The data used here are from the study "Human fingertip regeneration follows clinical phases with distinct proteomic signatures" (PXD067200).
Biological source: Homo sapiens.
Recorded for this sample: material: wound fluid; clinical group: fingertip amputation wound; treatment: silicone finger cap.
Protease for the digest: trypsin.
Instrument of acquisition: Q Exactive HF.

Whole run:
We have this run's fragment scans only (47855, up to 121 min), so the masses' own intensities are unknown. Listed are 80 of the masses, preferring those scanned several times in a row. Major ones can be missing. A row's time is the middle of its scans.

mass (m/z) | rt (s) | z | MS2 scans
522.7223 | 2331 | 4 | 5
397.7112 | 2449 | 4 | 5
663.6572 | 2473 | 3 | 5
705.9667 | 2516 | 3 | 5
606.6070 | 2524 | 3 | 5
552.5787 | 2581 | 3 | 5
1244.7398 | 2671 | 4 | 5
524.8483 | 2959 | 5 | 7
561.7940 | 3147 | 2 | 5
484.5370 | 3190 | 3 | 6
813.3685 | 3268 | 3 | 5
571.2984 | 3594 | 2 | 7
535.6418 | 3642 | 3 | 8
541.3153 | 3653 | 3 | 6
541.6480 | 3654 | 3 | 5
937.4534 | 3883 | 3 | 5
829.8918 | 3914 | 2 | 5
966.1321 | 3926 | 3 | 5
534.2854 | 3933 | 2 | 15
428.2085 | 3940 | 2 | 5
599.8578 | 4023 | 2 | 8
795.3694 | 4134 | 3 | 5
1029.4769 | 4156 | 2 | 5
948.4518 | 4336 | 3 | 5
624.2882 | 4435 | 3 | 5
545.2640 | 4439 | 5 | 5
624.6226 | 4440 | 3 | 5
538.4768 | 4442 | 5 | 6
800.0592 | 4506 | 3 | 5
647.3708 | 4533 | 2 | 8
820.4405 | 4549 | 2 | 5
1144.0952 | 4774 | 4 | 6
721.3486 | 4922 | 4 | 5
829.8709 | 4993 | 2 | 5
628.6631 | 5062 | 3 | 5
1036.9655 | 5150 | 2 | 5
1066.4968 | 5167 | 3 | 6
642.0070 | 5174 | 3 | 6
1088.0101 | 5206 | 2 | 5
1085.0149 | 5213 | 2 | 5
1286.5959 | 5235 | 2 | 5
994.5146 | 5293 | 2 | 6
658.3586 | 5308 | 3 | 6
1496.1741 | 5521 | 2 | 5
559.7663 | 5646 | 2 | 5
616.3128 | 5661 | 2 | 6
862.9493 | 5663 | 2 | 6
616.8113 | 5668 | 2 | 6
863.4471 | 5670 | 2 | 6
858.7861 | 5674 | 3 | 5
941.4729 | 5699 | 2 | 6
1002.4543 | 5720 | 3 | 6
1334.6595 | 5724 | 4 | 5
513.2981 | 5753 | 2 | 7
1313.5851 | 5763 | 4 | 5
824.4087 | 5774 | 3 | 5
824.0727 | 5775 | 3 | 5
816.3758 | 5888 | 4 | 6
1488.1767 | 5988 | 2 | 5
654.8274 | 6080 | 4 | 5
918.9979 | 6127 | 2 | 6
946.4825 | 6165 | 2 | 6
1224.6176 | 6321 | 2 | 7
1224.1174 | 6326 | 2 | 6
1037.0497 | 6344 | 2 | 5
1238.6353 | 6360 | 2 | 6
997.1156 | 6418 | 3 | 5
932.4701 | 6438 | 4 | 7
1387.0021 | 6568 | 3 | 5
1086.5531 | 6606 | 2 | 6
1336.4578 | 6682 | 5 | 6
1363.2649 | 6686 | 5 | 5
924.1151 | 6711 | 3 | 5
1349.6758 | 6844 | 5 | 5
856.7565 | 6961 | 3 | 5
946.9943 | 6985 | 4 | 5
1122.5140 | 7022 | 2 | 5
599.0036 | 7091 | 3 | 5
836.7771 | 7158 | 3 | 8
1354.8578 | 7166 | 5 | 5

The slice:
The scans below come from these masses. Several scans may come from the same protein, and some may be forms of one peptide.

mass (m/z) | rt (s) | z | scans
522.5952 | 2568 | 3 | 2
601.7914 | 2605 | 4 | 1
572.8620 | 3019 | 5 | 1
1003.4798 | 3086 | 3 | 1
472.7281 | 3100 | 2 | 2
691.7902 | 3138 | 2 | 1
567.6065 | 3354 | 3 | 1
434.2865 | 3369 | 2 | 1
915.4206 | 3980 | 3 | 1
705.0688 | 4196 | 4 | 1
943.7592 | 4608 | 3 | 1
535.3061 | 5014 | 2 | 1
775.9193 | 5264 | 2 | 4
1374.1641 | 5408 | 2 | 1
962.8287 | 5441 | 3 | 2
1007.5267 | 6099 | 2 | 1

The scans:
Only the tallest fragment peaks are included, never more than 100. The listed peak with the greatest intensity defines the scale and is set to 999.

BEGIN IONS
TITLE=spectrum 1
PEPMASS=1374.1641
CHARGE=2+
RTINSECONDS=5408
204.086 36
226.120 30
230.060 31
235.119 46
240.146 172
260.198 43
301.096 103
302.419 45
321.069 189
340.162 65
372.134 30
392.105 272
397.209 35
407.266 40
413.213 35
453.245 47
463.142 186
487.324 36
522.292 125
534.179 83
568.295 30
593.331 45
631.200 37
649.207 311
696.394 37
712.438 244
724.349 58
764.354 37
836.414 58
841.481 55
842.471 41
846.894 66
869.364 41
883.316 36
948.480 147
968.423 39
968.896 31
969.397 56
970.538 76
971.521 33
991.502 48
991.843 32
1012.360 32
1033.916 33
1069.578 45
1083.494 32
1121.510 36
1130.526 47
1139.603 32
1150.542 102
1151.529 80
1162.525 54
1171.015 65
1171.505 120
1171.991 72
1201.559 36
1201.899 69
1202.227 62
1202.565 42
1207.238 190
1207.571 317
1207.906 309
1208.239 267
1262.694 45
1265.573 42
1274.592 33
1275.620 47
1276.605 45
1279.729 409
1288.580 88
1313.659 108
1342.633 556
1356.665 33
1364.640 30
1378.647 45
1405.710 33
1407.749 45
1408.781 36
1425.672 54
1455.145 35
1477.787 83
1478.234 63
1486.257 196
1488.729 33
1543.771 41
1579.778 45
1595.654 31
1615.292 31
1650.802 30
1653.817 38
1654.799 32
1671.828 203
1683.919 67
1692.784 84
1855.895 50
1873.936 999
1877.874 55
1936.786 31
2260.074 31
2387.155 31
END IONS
Candidate: QPENNYKTTPPVLDSDGSFFLYSK
Match confidence: 80%
Identified fragments: b2 = 226.120, y3 = 397.209, int(PPVL) = 407.266, int(PPVLD) = 522.292, y15^2 = 836.414, y8 = 948.480, y10 = 1150.542, y11 = 1265.573, y12 = 1378.647, b14-H2O = 1579.778, y15-H2O = 1653.817, y15-NH3 = 1654.799, y15 = 1671.828, y17-H2O = 1855.895, y17 = 1873.936

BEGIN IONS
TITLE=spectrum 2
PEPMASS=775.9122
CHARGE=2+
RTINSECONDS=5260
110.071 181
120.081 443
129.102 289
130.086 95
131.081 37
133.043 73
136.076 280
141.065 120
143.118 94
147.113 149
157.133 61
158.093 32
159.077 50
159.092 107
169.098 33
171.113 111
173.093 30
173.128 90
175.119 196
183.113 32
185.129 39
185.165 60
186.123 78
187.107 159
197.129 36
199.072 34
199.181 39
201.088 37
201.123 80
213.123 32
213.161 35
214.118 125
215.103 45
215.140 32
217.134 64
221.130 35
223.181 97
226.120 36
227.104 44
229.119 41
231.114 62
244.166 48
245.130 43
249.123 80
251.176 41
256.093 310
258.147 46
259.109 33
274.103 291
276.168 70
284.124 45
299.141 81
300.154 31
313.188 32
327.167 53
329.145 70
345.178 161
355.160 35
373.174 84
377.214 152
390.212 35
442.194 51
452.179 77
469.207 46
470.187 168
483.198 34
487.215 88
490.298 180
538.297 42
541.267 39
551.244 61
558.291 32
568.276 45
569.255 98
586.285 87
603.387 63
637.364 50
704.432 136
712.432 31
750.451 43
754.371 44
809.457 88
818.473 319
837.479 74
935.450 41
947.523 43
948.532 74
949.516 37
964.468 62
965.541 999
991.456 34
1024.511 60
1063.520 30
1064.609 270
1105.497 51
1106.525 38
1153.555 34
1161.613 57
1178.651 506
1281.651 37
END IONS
Candidate: GTDVNVFNTILTTR
Match confidence: 99%
Identified fragments: immonium F = 120.081, a2 = 131.081, b2-H2O = 141.065, y1-NH3 = 158.093, b2 = 159.077, y1 = 175.119, int(VN-CO) = 186.123, int(DV-CO) = 187.107, int(TI-H2O) = 197.129, int(VN) = 214.118, int(DV) = 215.103, int(TI) = 215.140, b3-H2O = 256.093, b3 = 274.103, y2 = 276.168, int(VNV) = 313.188, int(DVN) = 329.145, a4 = 345.178, b4-H2O = 355.160, b4 = 373.174, y3 = 377.214, b5-H2O = 469.207, b5-NH3 = 470.187, b5 = 487.215, y4 = 490.298, a6 = 558.291, b6-H2O = 568.276, b6-NH3 = 569.255, b6 = 586.285, y5 = 603.387, y6 = 704.432, y7 = 818.473, y8-H2O = 947.523, y8 = 965.541, y9 = 1064.609, y10 = 1178.651

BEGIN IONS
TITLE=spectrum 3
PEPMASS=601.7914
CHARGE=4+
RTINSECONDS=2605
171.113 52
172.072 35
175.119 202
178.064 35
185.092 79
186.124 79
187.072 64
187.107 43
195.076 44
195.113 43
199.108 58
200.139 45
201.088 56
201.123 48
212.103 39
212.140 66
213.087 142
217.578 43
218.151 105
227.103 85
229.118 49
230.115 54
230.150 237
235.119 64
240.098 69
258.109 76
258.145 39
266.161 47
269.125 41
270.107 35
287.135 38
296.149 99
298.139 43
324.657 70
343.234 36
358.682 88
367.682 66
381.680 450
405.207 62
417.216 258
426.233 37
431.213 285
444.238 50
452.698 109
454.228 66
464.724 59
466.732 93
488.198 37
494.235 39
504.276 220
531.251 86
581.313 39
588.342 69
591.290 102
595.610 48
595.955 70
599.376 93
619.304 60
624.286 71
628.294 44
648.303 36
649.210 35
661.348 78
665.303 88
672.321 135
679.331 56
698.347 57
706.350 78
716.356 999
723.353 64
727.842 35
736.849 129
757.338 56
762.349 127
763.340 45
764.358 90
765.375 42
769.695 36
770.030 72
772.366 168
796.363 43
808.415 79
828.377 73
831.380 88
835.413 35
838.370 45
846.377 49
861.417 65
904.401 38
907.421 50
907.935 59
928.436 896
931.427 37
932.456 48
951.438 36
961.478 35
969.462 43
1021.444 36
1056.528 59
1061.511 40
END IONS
Candidate: unidentified

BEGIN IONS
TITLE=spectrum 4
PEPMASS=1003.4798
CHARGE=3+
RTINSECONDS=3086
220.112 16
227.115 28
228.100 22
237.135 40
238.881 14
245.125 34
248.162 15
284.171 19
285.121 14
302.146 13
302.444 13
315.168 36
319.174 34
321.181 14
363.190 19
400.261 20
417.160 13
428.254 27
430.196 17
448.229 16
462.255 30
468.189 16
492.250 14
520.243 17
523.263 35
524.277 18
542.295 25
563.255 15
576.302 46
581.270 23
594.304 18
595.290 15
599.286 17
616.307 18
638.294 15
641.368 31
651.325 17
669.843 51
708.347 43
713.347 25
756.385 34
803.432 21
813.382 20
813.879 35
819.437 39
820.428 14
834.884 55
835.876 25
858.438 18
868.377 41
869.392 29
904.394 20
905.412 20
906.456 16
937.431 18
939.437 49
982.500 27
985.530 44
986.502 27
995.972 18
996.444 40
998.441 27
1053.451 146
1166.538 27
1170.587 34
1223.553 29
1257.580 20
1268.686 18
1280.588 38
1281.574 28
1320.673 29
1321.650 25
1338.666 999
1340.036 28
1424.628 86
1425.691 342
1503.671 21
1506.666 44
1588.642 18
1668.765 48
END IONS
Candidate: no reliable match

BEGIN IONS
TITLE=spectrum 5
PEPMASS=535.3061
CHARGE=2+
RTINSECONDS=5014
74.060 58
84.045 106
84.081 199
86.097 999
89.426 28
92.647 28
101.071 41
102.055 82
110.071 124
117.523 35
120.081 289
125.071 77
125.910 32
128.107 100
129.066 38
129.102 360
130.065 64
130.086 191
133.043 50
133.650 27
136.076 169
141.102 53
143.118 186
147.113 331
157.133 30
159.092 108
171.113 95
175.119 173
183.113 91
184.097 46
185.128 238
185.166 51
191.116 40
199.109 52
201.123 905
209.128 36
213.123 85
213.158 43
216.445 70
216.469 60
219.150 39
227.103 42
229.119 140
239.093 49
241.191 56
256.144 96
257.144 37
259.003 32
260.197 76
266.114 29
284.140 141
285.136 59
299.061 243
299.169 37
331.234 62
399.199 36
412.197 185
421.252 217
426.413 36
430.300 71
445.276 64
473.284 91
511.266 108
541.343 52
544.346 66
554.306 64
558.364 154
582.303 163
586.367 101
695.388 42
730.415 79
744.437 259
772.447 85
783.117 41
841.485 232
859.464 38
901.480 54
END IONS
Candidate: DLPWQVAIK
Match confidence: 99%
Identified fragments: immonium Q-NH3 = 84.045, immonium K-NH3 = 84.081, immonium L/I = 86.097, immonium Q = 101.071, y1-H2O = 129.102, y1-NH3 = 130.086, int(VA-CO) = 143.118, y1 = 147.113, int(AI-CO) = 157.133, immonium W = 159.092, int(VA) = 171.113, int(AI) = 185.128, a2 = 201.123, b2 = 229.119, int(PW-CO) = 256.144, y2 = 260.197, int(PW) = 284.140, y3 = 331.234, int(PWQ) = 412.197, y7^2 = 421.252, y4 = 430.300, int(PWQV) = 511.266, y5-NH3 = 541.343, y5 = 558.364, int(PWQVA) = 582.303, int(PWQVAI) = 695.388, y6 = 744.437, y7 = 841.485

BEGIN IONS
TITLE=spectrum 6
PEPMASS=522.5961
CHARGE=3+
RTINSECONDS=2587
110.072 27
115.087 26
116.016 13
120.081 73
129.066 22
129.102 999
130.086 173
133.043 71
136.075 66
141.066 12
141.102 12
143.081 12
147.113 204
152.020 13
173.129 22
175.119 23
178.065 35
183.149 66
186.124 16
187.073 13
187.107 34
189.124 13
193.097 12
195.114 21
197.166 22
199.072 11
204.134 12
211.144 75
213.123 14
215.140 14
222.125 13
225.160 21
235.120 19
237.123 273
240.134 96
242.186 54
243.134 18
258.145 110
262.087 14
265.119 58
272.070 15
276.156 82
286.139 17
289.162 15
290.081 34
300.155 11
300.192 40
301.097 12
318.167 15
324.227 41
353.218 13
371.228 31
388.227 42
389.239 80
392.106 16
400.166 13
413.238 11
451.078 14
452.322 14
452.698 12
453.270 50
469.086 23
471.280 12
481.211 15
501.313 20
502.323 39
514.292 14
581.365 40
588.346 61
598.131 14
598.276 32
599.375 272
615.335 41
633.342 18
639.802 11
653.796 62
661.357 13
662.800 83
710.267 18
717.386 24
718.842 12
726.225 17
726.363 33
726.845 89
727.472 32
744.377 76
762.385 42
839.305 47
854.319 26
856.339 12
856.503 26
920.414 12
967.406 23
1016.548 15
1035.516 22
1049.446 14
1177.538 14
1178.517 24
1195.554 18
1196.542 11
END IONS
Candidate: QM[+15.9949]MDPGYKPLIT[+27.9949]K
Match confidence: 30%
Other possibilities: QMM[+15.9949]DPGYPKLIT[+27.9949]K (prob. 5%)
Identified fragments under the best match: y1-H2O = 129.102, y1-NH3 = 130.086, immonium Y = 136.075, y1 = 147.113, y2-H2O = 258.145, y2 = 276.156, y5^2 = 300.192, int(PLI) = 324.227, y3-H2O = 371.228, y3 = 389.239, int(KPLI) = 452.322, int(PLIT[+27.9949]) = 453.270, y4 = 502.323, y9-NH3^2 = 514.292, y5-H2O = 581.365, y5 = 599.375, y6 = 727.472, b7 = 839.305, b8 = 967.406, b10 = 1177.538

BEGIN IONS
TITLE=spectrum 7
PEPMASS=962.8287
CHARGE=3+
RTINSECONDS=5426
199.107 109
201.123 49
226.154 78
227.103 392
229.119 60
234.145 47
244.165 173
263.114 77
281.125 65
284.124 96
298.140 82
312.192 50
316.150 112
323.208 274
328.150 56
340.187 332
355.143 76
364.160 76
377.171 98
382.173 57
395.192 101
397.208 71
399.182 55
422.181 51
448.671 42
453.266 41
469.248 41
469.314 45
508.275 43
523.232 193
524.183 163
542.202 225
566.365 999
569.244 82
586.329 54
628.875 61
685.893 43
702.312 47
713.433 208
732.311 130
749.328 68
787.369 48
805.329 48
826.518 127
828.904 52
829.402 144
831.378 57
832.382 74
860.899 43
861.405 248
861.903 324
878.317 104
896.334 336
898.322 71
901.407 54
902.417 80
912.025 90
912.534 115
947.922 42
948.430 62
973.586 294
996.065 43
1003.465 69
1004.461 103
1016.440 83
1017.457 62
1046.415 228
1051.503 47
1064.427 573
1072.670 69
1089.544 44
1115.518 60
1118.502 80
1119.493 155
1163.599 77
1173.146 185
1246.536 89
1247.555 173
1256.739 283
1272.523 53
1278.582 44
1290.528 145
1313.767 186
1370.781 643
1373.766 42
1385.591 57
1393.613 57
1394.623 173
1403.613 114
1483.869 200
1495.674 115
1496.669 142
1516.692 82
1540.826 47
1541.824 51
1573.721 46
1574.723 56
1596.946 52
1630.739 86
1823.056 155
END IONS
Candidate: [+42.0106]-THTC[+57.0215]PPC[+57.0215]PAPELLGGPSVFLFPPKPK
Match confidence: 80%
Identified fragments: int(PE-CO) = 199.107, y2-H2O = 226.154, int(PE) = 227.103, y2 = 244.165, b2-H2O = 263.114, b2 = 281.125, int(APE) = 298.140, int(PPK) = 323.208, int(PEL) = 340.187, int(C[+57.0215]PP) = 355.143, b3-H2O = 364.160, b3 = 382.173, int(PAPE) = 395.192, b7^2 = 448.671, y4 = 469.314, int(PAPEL) = 508.275, int(PPC[+57.0215]PA) = 523.232, b4 = 542.202, y5 = 566.365, y11^2 = 628.875, y13^2 = 685.893, b12^2 = 702.312, y6 = 713.433, b14^2 = 787.369, y7 = 826.518, b7-H2O = 878.317, b7 = 896.334, y17^2 = 912.025, y17^2 13C = 912.534, b18-H2O^2 = 948.430, y8 = 973.586, y19^2 = 996.065, b9-H2O = 1046.415, b9 = 1064.427, y9 = 1072.670, y22^2 = 1173.146, y11 = 1256.739, b11-H2O = 1272.523, b11 = 1290.528, y12 = 1313.767, y13 = 1370.781, b12-H2O = 1385.591, b12 = 1403.613, y14 = 1483.869, b13 = 1516.692, b14 = 1573.721, b14 13C = 1574.723, y15 = 1596.946, b15 = 1630.739, y17 = 1823.056

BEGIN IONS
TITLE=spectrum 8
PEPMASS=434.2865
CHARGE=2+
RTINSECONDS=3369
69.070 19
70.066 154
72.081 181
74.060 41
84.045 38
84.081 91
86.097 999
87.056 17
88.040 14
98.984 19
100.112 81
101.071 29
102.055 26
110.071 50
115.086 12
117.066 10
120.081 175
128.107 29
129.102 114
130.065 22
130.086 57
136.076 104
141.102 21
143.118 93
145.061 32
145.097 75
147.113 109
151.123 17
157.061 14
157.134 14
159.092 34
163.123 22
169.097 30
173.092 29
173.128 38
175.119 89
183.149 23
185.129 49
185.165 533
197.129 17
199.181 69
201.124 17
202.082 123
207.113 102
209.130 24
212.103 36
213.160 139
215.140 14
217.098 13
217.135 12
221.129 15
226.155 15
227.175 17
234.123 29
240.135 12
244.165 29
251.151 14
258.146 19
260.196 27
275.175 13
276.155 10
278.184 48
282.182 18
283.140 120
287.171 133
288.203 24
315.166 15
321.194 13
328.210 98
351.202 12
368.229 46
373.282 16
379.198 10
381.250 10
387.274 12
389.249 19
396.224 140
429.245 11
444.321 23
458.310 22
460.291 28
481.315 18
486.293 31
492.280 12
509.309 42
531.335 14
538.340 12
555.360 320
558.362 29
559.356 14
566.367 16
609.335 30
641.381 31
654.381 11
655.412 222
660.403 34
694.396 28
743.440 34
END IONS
Candidate: [+26.0157]-ALVAQVIK
Match confidence: 30%
Identified fragments: a1 = 70.066, immonium V = 72.081, immonium Q-NH3 = 84.045, immonium K-NH3 = 84.081, immonium L/I = 86.097, immonium Q = 101.071, y1-H2O = 129.102, y1-NH3 = 130.086, y1 = 147.113, a2 = 183.149, y4^2 = 244.165, y2 = 260.196, b4 = 381.250, a5 = 481.315, b5-NH3 = 492.280, b5 = 509.309, y5 = 558.362

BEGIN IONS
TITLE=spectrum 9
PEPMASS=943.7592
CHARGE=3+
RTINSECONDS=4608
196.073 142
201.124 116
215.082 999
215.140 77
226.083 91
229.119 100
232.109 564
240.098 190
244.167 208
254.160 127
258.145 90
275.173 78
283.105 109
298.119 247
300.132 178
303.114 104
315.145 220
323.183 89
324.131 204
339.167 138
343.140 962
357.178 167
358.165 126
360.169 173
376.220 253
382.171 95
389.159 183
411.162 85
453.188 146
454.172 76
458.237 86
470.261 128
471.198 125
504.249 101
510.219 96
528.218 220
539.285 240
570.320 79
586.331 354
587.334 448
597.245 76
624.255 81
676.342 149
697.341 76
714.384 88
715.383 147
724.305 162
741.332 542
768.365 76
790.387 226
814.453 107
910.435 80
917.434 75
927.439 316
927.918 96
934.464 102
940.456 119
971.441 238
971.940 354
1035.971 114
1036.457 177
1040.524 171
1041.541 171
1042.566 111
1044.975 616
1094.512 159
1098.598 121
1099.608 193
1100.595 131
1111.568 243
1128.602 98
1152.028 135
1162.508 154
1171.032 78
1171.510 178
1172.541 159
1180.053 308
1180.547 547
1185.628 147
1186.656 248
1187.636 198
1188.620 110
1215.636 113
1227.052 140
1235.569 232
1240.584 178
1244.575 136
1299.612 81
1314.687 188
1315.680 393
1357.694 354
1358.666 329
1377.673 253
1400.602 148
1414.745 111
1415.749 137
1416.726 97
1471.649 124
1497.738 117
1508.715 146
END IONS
Candidate: [+27.9949]-WQQGNVFSC[+57.0215]SVMHEALHNHYTQK
Match confidence: 90%
Identified fragments: b1 = 215.082, y2-NH3 = 258.145, y2 = 275.173, int(QGN) = 300.132, a2 = 315.145, b2 = 343.140, y3 = 376.220, b3-H2O = 453.188, b3-NH3 = 454.172, b3 = 471.198, b4-H2O = 510.219, b4 = 528.218, y4 = 539.285, b5-H2O = 624.255, y5 = 676.342, b6-NH3 = 724.305, b6 = 741.332, y6 = 790.387, y7 = 927.439, y15^2 = 927.918, y16^2 = 971.441, y16^2 13C = 971.940, y17-H2O^2 = 1035.971, y17-NH3^2 = 1036.457, y8 = 1040.524, y17^2 = 1044.975, y18^2 = 1094.512, y9 = 1111.568, y20-H2O^2 = 1171.032, y20-NH3^2 = 1171.510, y20^2 = 1180.053, y20^2 13C = 1180.547, y21-NH3^2 = 1235.569, y11 = 1377.673, y12 = 1508.715

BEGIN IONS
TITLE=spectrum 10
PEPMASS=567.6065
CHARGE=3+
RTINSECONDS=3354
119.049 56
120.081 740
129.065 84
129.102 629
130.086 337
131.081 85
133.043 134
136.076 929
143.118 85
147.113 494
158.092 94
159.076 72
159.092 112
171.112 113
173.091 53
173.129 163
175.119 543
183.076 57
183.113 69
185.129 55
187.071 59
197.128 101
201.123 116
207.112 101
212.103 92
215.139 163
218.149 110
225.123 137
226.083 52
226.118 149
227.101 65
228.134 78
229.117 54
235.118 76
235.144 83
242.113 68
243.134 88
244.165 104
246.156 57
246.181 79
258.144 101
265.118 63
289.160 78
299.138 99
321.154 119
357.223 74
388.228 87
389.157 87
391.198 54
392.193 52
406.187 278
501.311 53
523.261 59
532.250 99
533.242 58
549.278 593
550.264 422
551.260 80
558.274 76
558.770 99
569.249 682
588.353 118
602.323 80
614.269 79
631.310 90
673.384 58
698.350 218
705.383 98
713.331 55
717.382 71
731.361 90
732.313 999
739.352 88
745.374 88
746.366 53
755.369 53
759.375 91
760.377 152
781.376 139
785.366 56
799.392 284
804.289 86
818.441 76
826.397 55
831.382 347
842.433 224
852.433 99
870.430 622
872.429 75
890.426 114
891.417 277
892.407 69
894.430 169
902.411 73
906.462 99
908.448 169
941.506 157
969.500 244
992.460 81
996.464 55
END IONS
Candidate: SLRPEDTAVYYC[+57.0215]AR
Match confidence: 99%
Identified fragments: immonium C(cam) = 133.043, immonium Y = 136.076, y1-NH3 = 158.092, a2 = 173.129, y1 = 175.119, b2-H2O = 183.113, b2 = 201.123, y2 = 246.156, b3 = 357.223, y3-NH3 = 389.157, b7-H2O^2 = 391.198, y3 = 406.187, b10-NH3^2 = 558.274, y4 = 569.249, b6 = 698.350, y5 = 732.313, b7-H2O = 781.376, b7 = 799.392, y6 = 831.382, a8 = 842.433, b8 = 870.430, y7 = 902.411, a9 = 941.506, b9 = 969.500

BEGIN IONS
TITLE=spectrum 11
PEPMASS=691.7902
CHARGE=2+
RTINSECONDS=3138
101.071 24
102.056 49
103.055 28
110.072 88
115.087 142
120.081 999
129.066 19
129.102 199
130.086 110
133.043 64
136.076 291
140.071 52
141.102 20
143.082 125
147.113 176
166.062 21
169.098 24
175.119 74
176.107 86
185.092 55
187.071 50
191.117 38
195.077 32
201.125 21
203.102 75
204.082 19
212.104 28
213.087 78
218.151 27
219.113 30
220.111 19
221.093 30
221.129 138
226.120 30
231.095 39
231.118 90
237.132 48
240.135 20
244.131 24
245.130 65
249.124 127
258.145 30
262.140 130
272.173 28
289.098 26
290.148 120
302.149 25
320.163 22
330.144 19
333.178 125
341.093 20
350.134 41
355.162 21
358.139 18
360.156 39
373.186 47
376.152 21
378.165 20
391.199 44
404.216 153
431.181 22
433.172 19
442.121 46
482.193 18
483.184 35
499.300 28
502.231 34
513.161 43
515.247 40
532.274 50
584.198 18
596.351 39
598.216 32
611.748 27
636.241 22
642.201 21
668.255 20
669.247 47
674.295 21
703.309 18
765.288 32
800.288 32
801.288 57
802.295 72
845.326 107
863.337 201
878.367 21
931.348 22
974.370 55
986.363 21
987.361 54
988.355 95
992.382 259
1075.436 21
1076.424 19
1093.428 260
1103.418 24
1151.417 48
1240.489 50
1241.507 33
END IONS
Candidate: none found

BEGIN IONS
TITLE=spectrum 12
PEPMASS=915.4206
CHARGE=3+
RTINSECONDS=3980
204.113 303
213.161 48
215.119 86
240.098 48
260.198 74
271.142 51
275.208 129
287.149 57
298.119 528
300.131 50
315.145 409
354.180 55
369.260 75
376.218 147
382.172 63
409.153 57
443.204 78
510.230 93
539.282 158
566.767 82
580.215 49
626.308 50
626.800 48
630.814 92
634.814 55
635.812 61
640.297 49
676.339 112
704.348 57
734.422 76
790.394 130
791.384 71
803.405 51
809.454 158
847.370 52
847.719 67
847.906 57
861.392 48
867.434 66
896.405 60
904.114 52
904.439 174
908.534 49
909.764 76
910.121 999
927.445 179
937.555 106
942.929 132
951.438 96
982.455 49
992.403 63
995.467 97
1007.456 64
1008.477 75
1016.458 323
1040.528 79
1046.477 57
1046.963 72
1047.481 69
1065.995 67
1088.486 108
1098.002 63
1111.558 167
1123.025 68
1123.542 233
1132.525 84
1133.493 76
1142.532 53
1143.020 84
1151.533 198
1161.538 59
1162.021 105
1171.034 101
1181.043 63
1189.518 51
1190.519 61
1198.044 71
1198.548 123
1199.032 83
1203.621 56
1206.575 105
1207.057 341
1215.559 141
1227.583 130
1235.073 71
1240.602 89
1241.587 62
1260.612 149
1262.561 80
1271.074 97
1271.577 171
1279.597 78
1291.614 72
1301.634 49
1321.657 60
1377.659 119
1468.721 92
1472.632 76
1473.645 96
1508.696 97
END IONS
Against scan 9, this peptide measures about 85.02 Da lighter. The peaks in common include that scan's y4, y5, y6, y7, y8, y9, y11 and y12. Moved by the same mass: scan 9's b4 to 443.204 (b3 here).
Candidate: WQQGNVFSCSVMHEALHNHYTQK
Match confidence: 99%
Identified fragments: int(GNV) = 271.142, a2 = 287.149, b2-NH3 = 298.119, int(QGN) = 300.131, b2 = 315.145, y3 = 376.218, b3 = 443.204, y4 = 539.282, y5 = 676.339, y6 = 790.394, y14^2 = 847.906, y7 = 927.445, y16^2 = 942.929, y17-H2O^2 = 1007.456, y17^2 = 1016.458, y8 = 1040.528, y18^2 = 1065.995, y9 = 1111.558, y19^2 = 1123.025, y20-H2O^2 = 1142.532, y20-NH3^2 = 1143.020, y20^2 = 1151.533, y21-NH3^2 = 1207.057, y21^2 = 1215.559, y10 = 1240.602, y22-NH3^2 = 1271.074, y22-NH3^2 13C = 1271.577, y22^2 = 1279.597, y11 = 1377.659, y12 = 1508.696

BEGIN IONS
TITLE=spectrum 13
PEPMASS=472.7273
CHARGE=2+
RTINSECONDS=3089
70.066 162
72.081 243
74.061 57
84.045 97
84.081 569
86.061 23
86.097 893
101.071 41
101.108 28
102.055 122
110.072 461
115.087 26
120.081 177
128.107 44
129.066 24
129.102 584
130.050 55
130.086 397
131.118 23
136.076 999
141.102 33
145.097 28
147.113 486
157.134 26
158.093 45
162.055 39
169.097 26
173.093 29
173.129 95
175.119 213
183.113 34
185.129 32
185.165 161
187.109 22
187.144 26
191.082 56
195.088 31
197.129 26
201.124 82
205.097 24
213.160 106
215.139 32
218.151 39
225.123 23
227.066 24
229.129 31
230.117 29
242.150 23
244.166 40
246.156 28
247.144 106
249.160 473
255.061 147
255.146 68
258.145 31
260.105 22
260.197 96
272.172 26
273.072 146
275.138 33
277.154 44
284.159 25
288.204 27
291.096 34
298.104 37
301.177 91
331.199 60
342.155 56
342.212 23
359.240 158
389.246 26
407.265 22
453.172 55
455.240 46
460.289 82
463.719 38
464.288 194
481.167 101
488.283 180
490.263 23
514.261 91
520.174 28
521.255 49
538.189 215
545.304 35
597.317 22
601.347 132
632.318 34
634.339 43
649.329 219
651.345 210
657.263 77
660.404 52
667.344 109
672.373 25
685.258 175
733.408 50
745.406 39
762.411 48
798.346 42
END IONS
Candidate: [+26.0157]-GHDDSFLK
Match confidence: 65%
Identified fragments: b1 = 84.045, immonium K-NH3 = 84.081, immonium L/I = 86.097, immonium K = 101.108, immonium H = 110.072, immonium F = 120.081, y1-H2O = 129.102, y1-NH3 = 130.086, y1 = 147.113, y2 = 260.197, y3 = 407.265, prec-H2O^2 = 463.719, b5-H2O = 520.174, b5 = 538.189, a6 = 657.263, b6 = 685.258, b7 = 798.346

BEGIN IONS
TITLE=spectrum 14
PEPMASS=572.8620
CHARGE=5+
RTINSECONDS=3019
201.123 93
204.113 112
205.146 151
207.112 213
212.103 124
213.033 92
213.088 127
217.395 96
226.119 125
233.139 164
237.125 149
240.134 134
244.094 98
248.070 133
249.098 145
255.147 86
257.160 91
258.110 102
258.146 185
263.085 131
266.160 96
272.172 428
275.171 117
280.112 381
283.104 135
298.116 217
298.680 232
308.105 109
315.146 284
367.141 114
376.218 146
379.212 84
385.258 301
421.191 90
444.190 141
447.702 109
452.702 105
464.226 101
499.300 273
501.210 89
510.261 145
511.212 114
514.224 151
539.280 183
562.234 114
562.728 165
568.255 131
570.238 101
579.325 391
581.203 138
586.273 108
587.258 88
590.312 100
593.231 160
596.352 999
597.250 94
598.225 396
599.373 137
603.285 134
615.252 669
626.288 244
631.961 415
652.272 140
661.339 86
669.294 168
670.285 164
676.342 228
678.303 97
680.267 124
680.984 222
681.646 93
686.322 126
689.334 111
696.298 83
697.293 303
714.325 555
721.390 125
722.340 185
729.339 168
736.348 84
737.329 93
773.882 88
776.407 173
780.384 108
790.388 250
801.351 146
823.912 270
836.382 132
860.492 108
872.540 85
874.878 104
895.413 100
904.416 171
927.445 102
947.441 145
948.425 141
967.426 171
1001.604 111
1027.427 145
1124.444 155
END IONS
Candidate: unassigned

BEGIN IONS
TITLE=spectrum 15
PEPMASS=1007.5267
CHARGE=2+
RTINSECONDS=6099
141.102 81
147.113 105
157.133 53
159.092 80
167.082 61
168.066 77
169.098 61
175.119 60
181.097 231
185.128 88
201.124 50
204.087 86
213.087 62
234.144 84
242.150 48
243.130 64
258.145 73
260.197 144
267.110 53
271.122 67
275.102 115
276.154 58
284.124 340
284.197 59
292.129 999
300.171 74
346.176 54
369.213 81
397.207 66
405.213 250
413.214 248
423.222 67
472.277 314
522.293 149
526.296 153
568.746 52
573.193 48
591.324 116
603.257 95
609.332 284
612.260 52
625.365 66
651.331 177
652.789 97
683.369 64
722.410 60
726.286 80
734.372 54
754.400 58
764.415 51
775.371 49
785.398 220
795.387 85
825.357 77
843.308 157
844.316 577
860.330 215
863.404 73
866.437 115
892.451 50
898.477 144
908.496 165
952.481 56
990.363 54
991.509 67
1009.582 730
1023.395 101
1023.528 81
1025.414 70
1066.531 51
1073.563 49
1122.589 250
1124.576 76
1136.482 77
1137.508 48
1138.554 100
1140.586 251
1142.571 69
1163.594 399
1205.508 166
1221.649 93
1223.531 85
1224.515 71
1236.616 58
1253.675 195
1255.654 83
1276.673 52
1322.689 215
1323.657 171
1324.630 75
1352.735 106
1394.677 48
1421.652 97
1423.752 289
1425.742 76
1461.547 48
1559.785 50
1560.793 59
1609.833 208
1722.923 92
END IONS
Candidate: YQIWTTVVDWIHPDLK
Match confidence: 99%
Identified fragments: y1 = 147.113, immonium W = 159.092, y2 = 260.197, b2-NH3 = 275.102, b2 = 292.129, b3 = 405.213, y4 = 472.277, y5-H2O = 591.324, y5 = 609.332, y6 = 722.410, b6-H2O = 775.371, b7 = 892.451, y7 = 908.496, b8 = 991.509, y8 = 1023.528, y9 = 1122.589, y10 = 1221.649, y11 = 1322.689, y12 = 1423.752, y13 = 1609.833, y14 = 1722.923

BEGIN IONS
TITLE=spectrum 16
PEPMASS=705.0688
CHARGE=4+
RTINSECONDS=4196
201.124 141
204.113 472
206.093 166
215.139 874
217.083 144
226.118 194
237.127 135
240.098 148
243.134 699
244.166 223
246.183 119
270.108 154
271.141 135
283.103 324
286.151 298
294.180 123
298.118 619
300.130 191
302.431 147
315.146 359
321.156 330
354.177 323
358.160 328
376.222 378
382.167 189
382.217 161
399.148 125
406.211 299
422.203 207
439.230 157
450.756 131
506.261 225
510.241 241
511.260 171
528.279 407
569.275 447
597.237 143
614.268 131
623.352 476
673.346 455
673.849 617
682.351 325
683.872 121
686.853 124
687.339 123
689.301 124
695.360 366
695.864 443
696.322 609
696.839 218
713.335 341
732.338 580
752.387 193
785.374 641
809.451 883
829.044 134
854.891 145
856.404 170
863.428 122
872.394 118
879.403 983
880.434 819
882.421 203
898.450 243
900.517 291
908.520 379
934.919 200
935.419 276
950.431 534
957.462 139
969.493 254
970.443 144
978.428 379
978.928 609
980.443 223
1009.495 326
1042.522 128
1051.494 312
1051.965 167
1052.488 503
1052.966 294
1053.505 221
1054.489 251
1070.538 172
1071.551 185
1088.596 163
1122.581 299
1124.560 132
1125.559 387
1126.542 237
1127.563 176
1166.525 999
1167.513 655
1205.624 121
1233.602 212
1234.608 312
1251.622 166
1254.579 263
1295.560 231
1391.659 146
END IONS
Candidate: WQQGNVFSC[+57.0215]SVM[+15.9949]HEALHNHYTQK
Match confidence: 20%
Other possibilities: WQQGNVFSC[+57.0215]SVMHEALH[+15.9949]NHYTQK (prob. 10%); WQQGNVFSC[+57.0215]SVMHEALHNH[+15.9949]YTQK (prob. 10%)
The fragments leave the site open.
Identified fragments under the best match: y5^3 = 226.118, b2-NH3 = 298.118, b2 = 315.146, y3 = 376.222, b5-NH3 = 597.237, b5 = 614.268, b6 = 713.335, y17^2 = 1052.966

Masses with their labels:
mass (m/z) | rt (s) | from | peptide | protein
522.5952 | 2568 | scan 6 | QM[+15.9949]MDPGYKPLIT[+27.9949]K (only a guess) | -
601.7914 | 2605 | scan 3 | no label | -
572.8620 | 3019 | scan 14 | no label | -
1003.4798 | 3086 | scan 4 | no label | -
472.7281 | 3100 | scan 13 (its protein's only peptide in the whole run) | [+26.0157]-GHDDSFLK (uncertain) | A2ML1, if the peptide is right (rests on one peptide)
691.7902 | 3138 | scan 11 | no label | -
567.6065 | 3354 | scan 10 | SLRPEDTAVYYC[+57.0215]AR | Immunoglobulin gamma-1 heavy chain (P0DOX5)
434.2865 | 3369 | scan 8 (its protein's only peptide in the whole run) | [+26.0157]-ALVAQVIK (only a guess) | BLTP2, if the peptide is right (rests on one peptide)
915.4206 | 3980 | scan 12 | WQQGNVFSCSVMHEALHNHYTQK | Immunoglobulin gamma-1 heavy chain (P0DOX5) (or a close relative)
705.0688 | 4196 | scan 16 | WQQGNVFSC[+57.0215]SVM[+15.9949]HEALHNHYTQK (only a guess) | Immunoglobulin gamma-1 heavy chain (P0DOX5) (or a close relative), if the peptide is right
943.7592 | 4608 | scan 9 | [+27.9949]-WQQGNVFSC[+57.0215]SVMHEALHNHYTQK | Immunoglobulin gamma-1 heavy chain (P0DOX5) (or a close relative)
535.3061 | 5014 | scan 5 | DLPWQVAIK | CFI
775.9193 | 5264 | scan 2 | GTDVNVFNTILTTR | ANXA1
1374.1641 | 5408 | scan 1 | QPENNYKTTPPVLDSDGSFFLYSK (uncertain) | Immunoglobulin gamma-1 heavy chain (P0DOX5) (or a close relative), if the peptide is right
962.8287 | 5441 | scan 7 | [+42.0106]-THTC[+57.0215]PPC[+57.0215]PAPELLGGPSVFLFPPKPK (uncertain) | Immunoglobulin gamma-1 heavy chain (P0DOX5) (or a close relative), if the peptide is right
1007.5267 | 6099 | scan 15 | YQIWTTVVDWIHPDLK | CFI

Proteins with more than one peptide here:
- Scans 5 and 15: 2 peptides of Complement factor I (CFI, P05156). These scans cover residues 350-358 and 390-405 of its 583 residues.
- Scans 9, 10 and 12: 2 peptides of Immunoglobulin gamma-1 heavy chain (P0DOX5). These scans cover residues 85-98 and 419-441 of its 449 residues. 1 of the peptides could also come from a close relative. Scans 1, 7 and 16 may belong here too.